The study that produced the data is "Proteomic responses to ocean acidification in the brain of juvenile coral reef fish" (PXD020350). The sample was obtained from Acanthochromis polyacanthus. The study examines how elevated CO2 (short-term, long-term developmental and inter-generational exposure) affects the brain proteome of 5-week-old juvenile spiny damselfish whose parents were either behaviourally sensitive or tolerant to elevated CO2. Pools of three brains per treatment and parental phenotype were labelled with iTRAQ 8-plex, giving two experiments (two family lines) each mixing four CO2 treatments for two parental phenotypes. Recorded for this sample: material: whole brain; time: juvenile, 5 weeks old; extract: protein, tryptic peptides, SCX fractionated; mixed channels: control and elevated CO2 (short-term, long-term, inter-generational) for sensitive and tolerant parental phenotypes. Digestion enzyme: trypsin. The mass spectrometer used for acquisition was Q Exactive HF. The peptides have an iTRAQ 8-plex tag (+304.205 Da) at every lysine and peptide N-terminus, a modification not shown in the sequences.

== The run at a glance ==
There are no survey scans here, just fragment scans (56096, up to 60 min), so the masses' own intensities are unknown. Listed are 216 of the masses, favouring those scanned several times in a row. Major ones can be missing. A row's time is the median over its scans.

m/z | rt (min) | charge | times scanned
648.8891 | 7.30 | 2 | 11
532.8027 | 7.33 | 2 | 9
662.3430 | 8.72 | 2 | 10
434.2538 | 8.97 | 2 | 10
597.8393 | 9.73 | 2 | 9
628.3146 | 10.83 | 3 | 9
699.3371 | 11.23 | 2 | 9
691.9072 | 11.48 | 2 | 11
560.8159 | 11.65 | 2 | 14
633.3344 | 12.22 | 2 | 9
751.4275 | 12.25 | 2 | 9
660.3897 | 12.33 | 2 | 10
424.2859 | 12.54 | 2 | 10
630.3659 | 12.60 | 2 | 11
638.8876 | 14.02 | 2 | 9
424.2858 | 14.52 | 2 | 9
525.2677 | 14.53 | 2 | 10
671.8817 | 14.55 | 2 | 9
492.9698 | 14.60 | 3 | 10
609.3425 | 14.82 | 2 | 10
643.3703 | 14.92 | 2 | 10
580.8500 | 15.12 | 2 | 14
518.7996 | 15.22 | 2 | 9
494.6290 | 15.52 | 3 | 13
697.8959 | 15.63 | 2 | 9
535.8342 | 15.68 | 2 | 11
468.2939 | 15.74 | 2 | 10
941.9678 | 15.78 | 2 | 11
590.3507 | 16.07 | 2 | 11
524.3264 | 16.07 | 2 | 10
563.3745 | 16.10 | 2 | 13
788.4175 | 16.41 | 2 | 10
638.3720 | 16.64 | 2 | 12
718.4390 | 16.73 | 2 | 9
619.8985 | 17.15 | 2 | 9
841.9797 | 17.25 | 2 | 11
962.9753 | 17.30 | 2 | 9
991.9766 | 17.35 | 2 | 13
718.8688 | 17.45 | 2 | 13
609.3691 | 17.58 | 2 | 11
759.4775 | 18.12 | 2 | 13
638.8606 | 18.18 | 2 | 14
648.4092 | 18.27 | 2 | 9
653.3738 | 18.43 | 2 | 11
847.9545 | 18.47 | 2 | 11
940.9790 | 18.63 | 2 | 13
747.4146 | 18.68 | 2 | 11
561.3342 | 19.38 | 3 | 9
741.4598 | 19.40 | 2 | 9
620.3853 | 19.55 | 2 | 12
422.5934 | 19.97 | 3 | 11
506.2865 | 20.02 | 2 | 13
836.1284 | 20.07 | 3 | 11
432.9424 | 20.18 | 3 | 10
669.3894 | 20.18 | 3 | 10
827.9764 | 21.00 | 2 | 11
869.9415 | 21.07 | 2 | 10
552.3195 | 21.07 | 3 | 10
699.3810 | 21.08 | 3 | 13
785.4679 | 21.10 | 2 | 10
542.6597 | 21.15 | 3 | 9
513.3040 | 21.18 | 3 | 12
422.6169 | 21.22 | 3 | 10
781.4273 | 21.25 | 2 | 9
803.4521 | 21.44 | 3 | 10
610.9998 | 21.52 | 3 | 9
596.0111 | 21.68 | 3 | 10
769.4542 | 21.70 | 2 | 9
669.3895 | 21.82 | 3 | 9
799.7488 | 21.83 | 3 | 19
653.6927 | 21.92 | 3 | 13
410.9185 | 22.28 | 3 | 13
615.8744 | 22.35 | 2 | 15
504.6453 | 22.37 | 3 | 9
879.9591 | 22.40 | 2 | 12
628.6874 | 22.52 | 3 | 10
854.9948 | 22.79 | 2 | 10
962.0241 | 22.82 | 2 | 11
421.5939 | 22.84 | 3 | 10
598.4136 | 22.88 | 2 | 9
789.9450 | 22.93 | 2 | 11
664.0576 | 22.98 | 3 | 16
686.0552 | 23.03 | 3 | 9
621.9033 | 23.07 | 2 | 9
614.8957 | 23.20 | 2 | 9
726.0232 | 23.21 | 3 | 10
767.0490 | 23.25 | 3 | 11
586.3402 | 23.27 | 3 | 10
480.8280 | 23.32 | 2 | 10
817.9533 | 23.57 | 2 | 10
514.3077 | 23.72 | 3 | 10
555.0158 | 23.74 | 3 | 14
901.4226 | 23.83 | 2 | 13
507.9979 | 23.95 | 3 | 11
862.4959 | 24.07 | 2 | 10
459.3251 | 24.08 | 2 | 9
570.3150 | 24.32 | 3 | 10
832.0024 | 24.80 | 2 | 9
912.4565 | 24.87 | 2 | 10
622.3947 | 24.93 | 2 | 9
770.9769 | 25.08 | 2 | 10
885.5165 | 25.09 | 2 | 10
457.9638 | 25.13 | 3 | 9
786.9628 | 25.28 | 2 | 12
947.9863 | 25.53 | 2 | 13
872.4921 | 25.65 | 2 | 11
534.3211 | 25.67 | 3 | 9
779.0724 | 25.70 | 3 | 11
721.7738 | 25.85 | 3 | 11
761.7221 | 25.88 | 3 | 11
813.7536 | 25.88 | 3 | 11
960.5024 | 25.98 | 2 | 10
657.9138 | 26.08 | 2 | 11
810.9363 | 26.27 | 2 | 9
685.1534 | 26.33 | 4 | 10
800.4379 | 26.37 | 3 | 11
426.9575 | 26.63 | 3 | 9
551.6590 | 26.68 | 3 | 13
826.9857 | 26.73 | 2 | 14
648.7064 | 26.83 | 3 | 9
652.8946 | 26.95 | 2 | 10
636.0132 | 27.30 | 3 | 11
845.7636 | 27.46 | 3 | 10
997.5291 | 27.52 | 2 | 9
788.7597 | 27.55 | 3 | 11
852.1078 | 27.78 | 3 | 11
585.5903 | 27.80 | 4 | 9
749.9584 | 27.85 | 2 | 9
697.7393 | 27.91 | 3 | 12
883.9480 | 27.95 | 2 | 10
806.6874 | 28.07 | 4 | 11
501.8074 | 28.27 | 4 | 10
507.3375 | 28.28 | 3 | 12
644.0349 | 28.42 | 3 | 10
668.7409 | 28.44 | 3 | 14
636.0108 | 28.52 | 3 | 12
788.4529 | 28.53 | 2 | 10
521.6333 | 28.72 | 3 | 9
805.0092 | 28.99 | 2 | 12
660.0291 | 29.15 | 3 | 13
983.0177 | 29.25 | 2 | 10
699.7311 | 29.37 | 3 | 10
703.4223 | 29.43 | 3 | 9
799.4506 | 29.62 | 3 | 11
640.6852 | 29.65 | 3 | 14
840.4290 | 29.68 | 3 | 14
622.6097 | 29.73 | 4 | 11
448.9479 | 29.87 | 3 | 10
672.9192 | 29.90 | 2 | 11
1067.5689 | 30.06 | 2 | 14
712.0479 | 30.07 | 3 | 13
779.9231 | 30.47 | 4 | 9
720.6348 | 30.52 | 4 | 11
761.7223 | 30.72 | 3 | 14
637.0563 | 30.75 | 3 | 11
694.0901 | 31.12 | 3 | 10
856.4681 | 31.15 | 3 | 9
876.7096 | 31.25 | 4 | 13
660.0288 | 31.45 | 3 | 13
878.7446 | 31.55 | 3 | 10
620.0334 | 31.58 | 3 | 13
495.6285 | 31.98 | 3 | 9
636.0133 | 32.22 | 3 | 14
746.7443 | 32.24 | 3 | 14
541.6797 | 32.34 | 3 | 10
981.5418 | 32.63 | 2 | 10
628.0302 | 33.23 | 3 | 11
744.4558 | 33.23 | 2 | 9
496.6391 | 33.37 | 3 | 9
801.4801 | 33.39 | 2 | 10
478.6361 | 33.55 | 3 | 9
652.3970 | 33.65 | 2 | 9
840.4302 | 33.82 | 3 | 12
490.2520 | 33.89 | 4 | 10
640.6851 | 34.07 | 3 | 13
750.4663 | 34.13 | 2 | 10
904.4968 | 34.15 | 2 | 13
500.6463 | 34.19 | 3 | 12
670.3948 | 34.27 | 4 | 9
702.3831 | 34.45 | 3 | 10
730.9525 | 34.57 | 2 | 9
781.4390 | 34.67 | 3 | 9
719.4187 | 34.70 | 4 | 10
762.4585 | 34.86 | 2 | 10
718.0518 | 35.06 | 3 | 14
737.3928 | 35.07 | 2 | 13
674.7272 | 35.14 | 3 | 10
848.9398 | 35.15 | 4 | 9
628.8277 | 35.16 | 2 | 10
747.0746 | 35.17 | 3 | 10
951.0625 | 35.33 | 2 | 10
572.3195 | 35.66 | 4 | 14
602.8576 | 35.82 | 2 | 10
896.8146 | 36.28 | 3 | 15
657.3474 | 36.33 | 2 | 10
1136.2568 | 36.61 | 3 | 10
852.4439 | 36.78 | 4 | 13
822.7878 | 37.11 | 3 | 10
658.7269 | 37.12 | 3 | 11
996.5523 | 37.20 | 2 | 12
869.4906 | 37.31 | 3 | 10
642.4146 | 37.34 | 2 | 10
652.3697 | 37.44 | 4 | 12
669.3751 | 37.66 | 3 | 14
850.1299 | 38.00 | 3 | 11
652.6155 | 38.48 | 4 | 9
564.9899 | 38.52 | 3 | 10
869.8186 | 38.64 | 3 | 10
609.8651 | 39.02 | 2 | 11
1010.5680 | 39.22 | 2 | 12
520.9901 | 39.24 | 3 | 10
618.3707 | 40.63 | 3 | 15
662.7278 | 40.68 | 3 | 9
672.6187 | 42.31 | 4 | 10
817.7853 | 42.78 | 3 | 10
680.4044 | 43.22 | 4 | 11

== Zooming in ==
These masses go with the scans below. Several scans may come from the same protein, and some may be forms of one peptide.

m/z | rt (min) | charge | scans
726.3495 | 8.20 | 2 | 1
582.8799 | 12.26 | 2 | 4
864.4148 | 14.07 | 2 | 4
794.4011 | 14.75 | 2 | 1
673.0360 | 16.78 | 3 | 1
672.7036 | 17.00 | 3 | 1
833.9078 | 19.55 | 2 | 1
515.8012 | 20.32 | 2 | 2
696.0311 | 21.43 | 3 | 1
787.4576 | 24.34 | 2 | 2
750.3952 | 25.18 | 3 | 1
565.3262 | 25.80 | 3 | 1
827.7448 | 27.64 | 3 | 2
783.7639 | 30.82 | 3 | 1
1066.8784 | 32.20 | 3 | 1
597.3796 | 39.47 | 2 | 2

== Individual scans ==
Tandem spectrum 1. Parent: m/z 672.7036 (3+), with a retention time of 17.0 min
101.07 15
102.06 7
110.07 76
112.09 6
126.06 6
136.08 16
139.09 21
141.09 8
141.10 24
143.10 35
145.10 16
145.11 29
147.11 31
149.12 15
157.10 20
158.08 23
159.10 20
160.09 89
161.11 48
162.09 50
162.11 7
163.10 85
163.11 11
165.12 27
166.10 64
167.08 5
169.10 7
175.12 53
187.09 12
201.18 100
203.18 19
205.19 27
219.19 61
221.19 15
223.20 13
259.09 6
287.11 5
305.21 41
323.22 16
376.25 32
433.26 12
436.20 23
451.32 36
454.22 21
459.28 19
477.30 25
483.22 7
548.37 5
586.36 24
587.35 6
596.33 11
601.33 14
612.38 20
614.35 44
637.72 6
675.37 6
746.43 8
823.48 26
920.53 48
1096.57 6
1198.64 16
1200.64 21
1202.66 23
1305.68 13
Peaks accounted for: y1 (175.12), y5 (612.38), y7 (823.48), y8 (920.53), y12 (1305.68), b1 (376.25), b2 (477.30), b3 (614.35), b8 (1096.57), b2-H2O (459.28), b3-H2O (596.33), a3 (586.36), PPSSN internal (483.22), imm(H) (110.07), imm(R-NH3) (112.09), tag ion (305.21)
Best hit: ATHPPSSNPPNPLLNR
Confidence in the match: 99%
From: Voltage-dependent L-type calcium channel subunit beta-1 (A0A3Q1EKQ1)

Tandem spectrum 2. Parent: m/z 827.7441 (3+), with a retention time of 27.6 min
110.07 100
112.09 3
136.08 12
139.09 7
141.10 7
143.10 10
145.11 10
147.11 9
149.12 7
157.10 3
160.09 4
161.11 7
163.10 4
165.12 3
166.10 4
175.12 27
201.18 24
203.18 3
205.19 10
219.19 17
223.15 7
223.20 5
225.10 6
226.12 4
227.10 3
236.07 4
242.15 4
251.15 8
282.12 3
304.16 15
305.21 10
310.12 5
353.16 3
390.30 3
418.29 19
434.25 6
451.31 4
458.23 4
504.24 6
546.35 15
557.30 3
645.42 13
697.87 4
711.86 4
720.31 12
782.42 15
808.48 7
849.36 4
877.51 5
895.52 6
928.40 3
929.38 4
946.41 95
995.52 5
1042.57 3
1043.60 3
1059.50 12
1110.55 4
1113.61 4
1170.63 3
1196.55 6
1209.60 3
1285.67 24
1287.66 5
Peaks accounted for: y1 (175.12), y2 (304.16), y4 (504.24), y6 (720.31), y7 (849.36), y8 (946.41), y9 (1059.50), y10 (1196.55), b1 (418.29), b2 (546.35), b3 (645.42), b4 (808.48), b5 (895.52), b6 (1042.57), b7 (1113.61), b8 (1170.63), b9 (1285.67), b10²⁺ (711.86), y8-H2O (928.40), y8-NH3 (929.38), b5-H2O (877.51), a1 (390.30), HL-CO internal (223.15), PE internal (227.10), HL internal (251.15), GDH internal (310.12), imm(H) (110.07), imm(R-NH3) (112.09), imm(Y) (136.08), tag ion (305.21)
Best hit: LQVYSFAGDHLPESEAEER
Confidence in the match: 99%
From: Amine oxidase (A0A3Q1E982)

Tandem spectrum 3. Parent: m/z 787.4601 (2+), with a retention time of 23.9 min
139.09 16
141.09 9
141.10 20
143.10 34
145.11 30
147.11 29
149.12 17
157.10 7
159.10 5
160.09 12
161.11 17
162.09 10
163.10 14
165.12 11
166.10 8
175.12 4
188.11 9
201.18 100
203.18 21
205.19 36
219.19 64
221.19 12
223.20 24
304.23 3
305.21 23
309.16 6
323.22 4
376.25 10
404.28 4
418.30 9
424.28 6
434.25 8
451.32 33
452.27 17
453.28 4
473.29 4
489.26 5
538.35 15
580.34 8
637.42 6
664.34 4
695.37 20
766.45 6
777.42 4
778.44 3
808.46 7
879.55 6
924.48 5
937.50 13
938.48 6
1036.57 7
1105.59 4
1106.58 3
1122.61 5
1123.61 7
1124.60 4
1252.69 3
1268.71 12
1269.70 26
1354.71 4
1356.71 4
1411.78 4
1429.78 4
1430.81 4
Peaks accounted for: y1 (451.32), y2 (538.35), y3 (637.42), y4 (766.45), y5 (879.55), y7 (1122.61), b1 (452.27), b2 (580.34), b3 (695.37), b4 (808.46), b5 (937.50), b6 (1036.57), b7 (1123.61), b7-H2O (1105.59), b7-NH3 (1106.58), a1 (424.28), parent-H2O²⁺ (778.44), tag ion (305.21)
Best hit: FQDIEVSK
Confidence in the match: 90%
From: Leucine-rich repeat LGI family, member 2a (A0A3Q1GJA4)

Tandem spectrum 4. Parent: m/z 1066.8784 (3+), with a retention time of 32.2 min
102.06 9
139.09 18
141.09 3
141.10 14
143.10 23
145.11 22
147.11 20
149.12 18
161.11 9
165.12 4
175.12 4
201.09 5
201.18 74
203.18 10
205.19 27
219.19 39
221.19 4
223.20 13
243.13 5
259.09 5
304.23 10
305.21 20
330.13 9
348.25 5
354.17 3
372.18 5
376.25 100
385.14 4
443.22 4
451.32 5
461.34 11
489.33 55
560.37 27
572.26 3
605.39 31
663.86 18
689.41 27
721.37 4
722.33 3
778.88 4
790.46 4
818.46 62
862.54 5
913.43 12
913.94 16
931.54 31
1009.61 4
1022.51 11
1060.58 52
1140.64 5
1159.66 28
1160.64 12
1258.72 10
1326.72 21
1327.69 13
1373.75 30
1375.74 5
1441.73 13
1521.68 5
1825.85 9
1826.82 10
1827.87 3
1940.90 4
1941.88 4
Peaks accounted for: -
Best hit: not identified

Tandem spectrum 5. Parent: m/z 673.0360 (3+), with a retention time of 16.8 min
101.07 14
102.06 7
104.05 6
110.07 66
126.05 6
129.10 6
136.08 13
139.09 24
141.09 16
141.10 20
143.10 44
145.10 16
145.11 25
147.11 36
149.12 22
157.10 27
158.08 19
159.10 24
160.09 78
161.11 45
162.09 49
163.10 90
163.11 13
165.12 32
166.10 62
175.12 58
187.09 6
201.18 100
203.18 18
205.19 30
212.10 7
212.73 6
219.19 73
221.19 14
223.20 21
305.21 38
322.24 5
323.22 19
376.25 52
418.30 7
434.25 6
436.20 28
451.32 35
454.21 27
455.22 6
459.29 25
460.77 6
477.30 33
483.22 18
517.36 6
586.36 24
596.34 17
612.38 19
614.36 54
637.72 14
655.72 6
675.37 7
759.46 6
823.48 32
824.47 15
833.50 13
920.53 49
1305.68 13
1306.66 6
Peaks accounted for: y1 (175.12), y5 (612.38), y7 (823.48), y8 (920.53), y8²⁺ (460.77), y12 (1305.68), b1 (376.25), b2 (477.30), b3 (614.36), b2-H2O (459.29), b3-H2O (596.34), a3 (586.36), PPSSN internal (483.22), imm(H) (110.07), tag ion (305.21)
Best hit: ATHPPSSNPPNPLLNR via the M+1 peak
Confidence in the match: 98%
From: Voltage-dependent L-type calcium channel subunit beta-1 (A0A3Q1EKQ1)

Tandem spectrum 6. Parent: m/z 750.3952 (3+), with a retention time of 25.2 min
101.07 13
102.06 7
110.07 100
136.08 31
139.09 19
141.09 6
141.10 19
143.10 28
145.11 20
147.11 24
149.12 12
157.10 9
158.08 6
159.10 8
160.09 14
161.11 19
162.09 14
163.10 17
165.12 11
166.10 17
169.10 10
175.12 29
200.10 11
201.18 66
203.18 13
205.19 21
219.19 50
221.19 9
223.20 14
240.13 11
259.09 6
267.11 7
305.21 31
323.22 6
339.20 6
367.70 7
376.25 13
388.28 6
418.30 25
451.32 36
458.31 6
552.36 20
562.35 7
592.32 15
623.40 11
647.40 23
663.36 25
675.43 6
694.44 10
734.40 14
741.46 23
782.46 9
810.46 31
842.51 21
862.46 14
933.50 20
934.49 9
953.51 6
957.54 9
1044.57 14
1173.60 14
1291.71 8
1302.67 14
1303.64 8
Peaks accounted for: y1 (175.12), y4 (458.31), y7 (741.46), y8 (842.51), y9 (957.54), y10 (1044.57), y11 (1173.60), y12 (1302.67), b1 (418.30), b3 (647.40), b4 (810.46), imm(Q) (101.07), imm(E) (102.06), imm(H) (110.07), imm(Y) (136.08), tag ion (305.21)
Best hit: ITQYHEESDTPSVLGLR
Confidence in the match: 99%
From: dipeptidase E (A0A3Q1FDX6)

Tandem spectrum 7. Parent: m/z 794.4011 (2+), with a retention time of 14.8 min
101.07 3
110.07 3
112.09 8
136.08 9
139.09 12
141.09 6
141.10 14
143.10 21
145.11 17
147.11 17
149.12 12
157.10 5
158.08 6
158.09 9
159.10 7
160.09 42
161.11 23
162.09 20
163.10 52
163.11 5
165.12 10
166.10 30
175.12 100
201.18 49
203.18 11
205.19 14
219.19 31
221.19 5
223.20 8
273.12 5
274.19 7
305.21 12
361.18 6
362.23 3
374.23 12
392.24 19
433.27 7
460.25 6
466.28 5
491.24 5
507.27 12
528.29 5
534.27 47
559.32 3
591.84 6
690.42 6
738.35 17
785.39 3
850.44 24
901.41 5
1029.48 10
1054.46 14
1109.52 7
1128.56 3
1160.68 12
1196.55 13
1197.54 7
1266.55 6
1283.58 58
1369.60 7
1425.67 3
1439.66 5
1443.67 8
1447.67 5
Peaks accounted for: y1 (175.12), y3 (361.18), y4 (460.25), y5 (559.32), y7 (850.44), y10 (1109.52), y11 (1196.55), b1 (392.24), b5 (738.35), b6 (901.41), b7 (1029.48), b8 (1128.56), y1-NH3 (158.09), y2-NH3 (273.12), parent-H2O²⁺ (785.39), imm(Q) (101.07), imm(R-NH3) (112.09), imm(Y) (136.08), tag ion (305.21)
Best hit: SSGSDYQVVADR
Confidence in the match: 99%
From: Nucleoporin NUP53 (A0A3Q1EGS1)

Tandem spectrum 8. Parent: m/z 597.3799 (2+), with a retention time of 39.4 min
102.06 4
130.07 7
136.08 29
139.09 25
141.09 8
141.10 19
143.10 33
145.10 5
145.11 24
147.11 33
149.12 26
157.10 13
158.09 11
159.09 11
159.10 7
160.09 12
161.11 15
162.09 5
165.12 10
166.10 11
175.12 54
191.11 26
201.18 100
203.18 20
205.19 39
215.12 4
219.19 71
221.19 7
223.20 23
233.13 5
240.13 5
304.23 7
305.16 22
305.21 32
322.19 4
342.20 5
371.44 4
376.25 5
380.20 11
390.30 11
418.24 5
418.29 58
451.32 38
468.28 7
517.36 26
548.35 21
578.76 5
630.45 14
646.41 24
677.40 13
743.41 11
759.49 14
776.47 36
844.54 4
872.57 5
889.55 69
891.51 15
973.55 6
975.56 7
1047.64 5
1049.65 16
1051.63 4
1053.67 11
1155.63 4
Peaks accounted for: y1 (175.12), y2 (322.19), y4 (548.35), y5 (677.40), y6 (776.47), b1 (418.29), b2 (517.36), b3 (646.41), b4 (759.49), b5 (872.57), y1-NH3 (158.09), y2-NH3 (305.16), y3-NH3 (418.24), a1 (390.30), VEI internal (342.20), imm(E) (102.06), tag ion (305.21)
Best hit: LVEILFR
Confidence in the match: 99%
From: COMM domain containing 7 (A0A3Q1G730)

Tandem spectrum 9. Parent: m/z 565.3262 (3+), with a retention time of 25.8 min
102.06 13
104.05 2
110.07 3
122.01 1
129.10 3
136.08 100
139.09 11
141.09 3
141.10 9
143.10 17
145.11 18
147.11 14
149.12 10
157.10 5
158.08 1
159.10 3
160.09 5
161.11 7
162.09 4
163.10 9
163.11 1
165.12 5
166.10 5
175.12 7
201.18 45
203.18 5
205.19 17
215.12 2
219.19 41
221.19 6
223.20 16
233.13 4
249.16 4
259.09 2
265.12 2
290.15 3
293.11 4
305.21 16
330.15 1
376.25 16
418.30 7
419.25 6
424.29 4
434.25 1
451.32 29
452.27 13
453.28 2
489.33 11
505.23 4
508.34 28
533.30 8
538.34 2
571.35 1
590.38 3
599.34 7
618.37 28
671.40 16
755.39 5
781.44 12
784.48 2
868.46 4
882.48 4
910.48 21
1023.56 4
Peaks accounted for: y1 (451.32), y2 (508.34), y3 (671.40), y4 (784.48), b1 (376.25), b2 (489.33), b3 (618.37), b4 (781.44), b5 (910.48), b6 (1023.56), a3 (590.38), a5 (882.48), EY-CO internal (265.12), EY internal (293.11), imm(E) (102.06), imm(Y) (136.08), tag ion (305.21)
Best hit: ALEYEIYGK
Confidence in the match: 99%
From: C-reactive protein-like (A0A3Q1GSU5)

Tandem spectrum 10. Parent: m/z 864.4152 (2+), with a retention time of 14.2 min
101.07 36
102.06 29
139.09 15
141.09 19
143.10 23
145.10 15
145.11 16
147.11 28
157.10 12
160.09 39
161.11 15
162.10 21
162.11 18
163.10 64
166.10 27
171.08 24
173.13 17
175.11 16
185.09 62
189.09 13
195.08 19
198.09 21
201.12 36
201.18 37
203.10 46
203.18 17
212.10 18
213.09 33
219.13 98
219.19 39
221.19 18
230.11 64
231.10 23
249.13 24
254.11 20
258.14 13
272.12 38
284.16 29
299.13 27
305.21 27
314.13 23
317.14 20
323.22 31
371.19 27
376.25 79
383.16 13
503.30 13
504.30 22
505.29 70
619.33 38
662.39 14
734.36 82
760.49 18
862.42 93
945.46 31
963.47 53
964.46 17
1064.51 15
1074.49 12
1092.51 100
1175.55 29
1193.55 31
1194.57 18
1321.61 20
Peaks accounted for: -
Best hit: unidentified

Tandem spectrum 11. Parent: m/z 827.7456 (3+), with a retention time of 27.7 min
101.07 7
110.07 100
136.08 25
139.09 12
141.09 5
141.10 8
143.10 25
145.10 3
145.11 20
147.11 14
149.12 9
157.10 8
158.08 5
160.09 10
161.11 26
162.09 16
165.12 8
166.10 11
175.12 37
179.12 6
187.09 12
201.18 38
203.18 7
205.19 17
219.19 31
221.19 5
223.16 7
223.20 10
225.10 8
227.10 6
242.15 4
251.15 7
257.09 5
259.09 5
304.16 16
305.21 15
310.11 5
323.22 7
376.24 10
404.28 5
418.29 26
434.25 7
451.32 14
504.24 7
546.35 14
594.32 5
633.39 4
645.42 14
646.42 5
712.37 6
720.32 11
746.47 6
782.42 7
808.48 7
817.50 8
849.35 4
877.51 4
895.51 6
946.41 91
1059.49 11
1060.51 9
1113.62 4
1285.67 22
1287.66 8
Same precursor as scan 2 and at about the same time. The peaks in common include scan 2's b9, y1, y2, y4, y6, y7, y8 and y9.
Peaks accounted for: y1 (175.12), y2 (304.16), y4 (504.24), y6 (720.32), y7 (849.35), y8 (946.41), y9 (1059.49), b1 (418.29), b2 (546.35), b3 (645.42), b4 (808.48), b5 (895.51), b7 (1113.62), b9 (1285.67), b5-H2O (877.51), HL-CO internal (223.16), PE internal (227.10), HL internal (251.15), EE internal (259.09), GDH internal (310.11), imm(Q) (101.07), imm(H) (110.07), imm(Y) (136.08), tag ion (305.21)
Best hit: LQVYSFAGDHLPESEAEER
Confidence in the match: 99%
From: Amine oxidase (A0A3Q1E982)

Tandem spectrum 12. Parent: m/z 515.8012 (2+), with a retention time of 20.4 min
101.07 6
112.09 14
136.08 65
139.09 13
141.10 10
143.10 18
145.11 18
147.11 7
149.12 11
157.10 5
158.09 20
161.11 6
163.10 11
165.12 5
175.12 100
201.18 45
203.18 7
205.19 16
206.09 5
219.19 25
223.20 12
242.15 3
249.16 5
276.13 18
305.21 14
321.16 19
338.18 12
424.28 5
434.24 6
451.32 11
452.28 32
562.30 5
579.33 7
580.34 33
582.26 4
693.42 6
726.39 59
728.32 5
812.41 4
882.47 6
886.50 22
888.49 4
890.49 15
Peaks accounted for: -
Best hit: unassigned

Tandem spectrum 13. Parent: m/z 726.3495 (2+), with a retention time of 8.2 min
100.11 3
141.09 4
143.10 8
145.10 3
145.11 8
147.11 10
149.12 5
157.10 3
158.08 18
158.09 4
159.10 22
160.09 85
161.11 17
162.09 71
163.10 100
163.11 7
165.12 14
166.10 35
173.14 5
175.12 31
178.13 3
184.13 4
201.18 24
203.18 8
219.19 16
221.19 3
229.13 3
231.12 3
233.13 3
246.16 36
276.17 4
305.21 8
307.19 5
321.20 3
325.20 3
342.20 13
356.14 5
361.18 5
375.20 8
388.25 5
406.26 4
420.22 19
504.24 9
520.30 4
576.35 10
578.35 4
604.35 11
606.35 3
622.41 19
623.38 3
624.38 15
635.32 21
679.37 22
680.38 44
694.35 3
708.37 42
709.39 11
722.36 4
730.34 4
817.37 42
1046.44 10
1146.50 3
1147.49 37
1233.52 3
Peaks accounted for: y1 (175.12), y2 (246.16), y3 (375.20), y4 (504.24), y6 (730.34), y7 (817.37), y9 (1046.44), b1 (406.26), b2 (520.30), b3 (635.32), b4 (722.36), y1-NH3 (158.09), y2-NH3 (229.13), tag ion (305.21)
Best hit: TNDSPEEEAR
Confidence in the match: 99%
From: small monomeric GTPase (A0A3Q1EM19)

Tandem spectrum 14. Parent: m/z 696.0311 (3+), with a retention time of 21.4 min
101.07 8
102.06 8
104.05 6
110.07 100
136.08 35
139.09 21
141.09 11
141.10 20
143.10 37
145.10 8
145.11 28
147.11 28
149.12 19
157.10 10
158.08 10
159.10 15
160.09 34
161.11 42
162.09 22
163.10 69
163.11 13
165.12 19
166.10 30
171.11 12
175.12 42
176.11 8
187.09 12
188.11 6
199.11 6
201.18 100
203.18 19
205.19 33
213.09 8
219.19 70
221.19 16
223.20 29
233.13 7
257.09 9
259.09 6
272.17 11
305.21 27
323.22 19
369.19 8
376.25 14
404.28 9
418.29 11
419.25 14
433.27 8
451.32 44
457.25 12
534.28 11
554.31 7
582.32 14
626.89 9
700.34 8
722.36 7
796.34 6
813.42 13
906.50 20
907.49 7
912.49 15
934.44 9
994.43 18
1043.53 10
Peaks accounted for: y1 (175.12), y4 (457.25), y6 (700.34), y7 (813.42), y8 (912.49), y9 (1043.53), b1 (419.25), b2 (582.32), b5 (906.50), y3-NH3 (369.19), a2 (554.31), imm(E) (102.06), imm(M) (104.05), imm(H) (110.07), imm(Y) (136.08)
Best hit: NYPLNHMVLNEAPNR
Confidence in the match: 99%
From: Bcl-2-like protein 1 (BCL2L1, A0A3Q1GS47)

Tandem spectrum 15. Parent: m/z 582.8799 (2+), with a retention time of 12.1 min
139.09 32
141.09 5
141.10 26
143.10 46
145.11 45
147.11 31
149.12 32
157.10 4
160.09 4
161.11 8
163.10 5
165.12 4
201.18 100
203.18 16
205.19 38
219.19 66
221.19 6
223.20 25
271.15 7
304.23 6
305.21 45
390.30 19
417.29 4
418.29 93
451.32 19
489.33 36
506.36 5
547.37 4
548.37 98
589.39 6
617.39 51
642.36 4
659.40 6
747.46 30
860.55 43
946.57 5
Peaks accounted for: -
Best hit: unassigned

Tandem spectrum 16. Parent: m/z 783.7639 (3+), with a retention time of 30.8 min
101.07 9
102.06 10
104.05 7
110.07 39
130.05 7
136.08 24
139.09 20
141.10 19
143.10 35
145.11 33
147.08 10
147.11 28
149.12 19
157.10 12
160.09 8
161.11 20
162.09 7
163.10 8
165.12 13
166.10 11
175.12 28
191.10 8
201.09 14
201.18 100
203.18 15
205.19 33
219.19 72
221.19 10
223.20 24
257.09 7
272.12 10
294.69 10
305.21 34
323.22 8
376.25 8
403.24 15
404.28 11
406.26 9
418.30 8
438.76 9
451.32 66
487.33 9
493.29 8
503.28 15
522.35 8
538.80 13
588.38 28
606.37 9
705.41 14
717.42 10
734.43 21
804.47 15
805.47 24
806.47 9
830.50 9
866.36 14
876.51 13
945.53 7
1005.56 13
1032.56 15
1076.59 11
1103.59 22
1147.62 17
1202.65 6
Peaks accounted for: y1 (451.32), y2 (588.38), y2²⁺ (294.69), y3 (717.42), y4 (830.50), y5 (945.53), y6 (1032.56), y7 (1103.59), y8 (1202.65), b1 (406.26), b2 (493.29), b3 (606.37), b4 (734.43), b5 (805.47), b6 (876.51), b8 (1076.59), b9 (1147.62), AAE internal (272.12), imm(Q) (101.07), imm(E) (102.06), imm(H) (110.07), tag ion (305.21)
Best hit: TSLQAAEAAVASDLEHK
Confidence in the match: 99%
From: Furry homolog b (Drosophila) (A0A3Q1GJ67)

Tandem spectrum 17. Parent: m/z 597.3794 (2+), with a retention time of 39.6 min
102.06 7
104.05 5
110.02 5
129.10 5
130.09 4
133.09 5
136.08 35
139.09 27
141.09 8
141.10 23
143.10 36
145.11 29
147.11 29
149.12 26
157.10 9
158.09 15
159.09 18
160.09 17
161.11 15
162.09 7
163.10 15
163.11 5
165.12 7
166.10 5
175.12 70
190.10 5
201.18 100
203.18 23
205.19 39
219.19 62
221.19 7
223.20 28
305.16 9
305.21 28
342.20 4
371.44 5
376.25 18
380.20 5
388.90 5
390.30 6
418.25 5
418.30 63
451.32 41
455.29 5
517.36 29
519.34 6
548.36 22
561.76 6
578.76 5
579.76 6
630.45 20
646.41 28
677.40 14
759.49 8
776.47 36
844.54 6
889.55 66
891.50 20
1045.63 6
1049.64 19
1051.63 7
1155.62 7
The same precursor as scan 8 and at about the same time. The peaks in common include scan 8's b1, b2, b3, b4, y1, y4, y5 and y6.
Peaks accounted for: y1 (175.12), y4 (548.36), y5 (677.40), y6 (776.47), b1 (418.30), b2 (517.36), b3 (646.41), b4 (759.49), y1-NH3 (158.09), y2-NH3 (305.16), y3-NH3 (418.25), a1 (390.30), VEI internal (342.20), VEIL internal (455.29), imm(E) (102.06), tag ion (305.21)
Best hit: LVEILFR
Confidence in the match: 99%
From: COMM domain containing 7 (A0A3Q1G730)

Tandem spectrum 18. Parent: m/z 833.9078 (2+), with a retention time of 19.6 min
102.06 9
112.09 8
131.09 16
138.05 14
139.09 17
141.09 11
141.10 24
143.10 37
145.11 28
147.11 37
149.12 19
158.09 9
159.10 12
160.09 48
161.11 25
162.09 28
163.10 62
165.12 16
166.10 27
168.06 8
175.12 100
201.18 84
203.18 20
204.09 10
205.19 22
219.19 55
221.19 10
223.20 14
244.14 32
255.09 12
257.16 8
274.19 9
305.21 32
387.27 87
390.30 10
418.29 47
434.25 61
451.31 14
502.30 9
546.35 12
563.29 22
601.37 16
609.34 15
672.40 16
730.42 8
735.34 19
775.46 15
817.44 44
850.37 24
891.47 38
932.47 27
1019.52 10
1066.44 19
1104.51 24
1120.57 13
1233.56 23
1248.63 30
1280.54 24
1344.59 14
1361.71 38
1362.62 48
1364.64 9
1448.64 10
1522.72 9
Peaks accounted for: y1 (175.12), y2 (274.19), y3 (387.27), y4 (502.30), y5 (601.37), y7 (817.44), y8 (932.47), y10 (1104.51), y11 (1233.56), b1 (434.25), b2 (563.29), b4 (735.34), b5 (850.37), b7 (1066.44), b9 (1280.54), y1-NH3 (158.09), y2-NH3 (257.16), imm(E) (102.06), imm(R-NH3) (112.09), tag ion (305.21)
Best hit: EEGDDSEVDLVR
Confidence in the match: 99%
From: 14 kDa phosphohistidine phosphatase (A0A3Q1FAP2)
Probable co-eluting peptide: IQTQPGYANTLR (2+, m/z 833.46): b2 (546.35), b4 (775.46), y8 (891.47), y9 (1019.52), y10 (1120.57), y11 (1248.63)

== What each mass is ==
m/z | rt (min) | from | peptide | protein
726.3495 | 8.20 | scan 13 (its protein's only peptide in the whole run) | TNDSPEEEAR | small monomeric GTPase (A0A3Q1EM19) (rests on one peptide)
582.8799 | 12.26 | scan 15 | unlabelled | -
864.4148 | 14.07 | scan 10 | unlabelled | -
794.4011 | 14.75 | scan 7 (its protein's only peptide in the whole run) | SSGSDYQVVADR | Nucleoporin NUP53 (A0A3Q1EGS1) (rests on one peptide)
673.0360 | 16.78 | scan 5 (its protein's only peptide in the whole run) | ATHPPSSNPPNPLLNR via the M+1 peak | Voltage-dependent L-type calcium channel subunit beta-1 (A0A3Q1EKQ1) (rests on one peptide)
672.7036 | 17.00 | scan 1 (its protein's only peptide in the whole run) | ATHPPSSNPPNPLLNR | Voltage-dependent L-type calcium channel subunit beta-1 (A0A3Q1EKQ1) (rests on one peptide)
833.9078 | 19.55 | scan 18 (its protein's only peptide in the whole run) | EEGDDSEVDLVR | 14 kDa phosphohistidine phosphatase (A0A3Q1FAP2) (rests on one peptide)
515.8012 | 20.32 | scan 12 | unlabelled | -
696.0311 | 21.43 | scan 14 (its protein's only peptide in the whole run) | NYPLNHMVLNEAPNR | BCL2L1 (rests on one peptide)
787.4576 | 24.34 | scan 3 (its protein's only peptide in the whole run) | FQDIEVSK | Leucine-rich repeat LGI family, member 2a (A0A3Q1GJA4) (rests on one peptide)
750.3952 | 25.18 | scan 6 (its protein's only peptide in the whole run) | ITQYHEESDTPSVLGLR | dipeptidase E (A0A3Q1FDX6) (rests on one peptide)
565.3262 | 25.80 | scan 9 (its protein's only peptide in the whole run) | ALEYEIYGK | C-reactive protein-like (A0A3Q1GSU5) (rests on one peptide)
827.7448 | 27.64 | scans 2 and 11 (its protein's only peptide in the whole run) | LQVYSFAGDHLPESEAEER | Amine oxidase (A0A3Q1E982) (rests on one peptide)
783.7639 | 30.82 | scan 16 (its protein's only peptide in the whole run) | TSLQAAEAAVASDLEHK | Furry homolog b (Drosophila) (A0A3Q1GJ67) (rests on one peptide)
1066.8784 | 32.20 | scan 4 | unlabelled | -
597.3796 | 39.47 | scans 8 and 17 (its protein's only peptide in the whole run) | LVEILFR | COMM domain containing 7 (A0A3Q1G730) (rests on one peptide)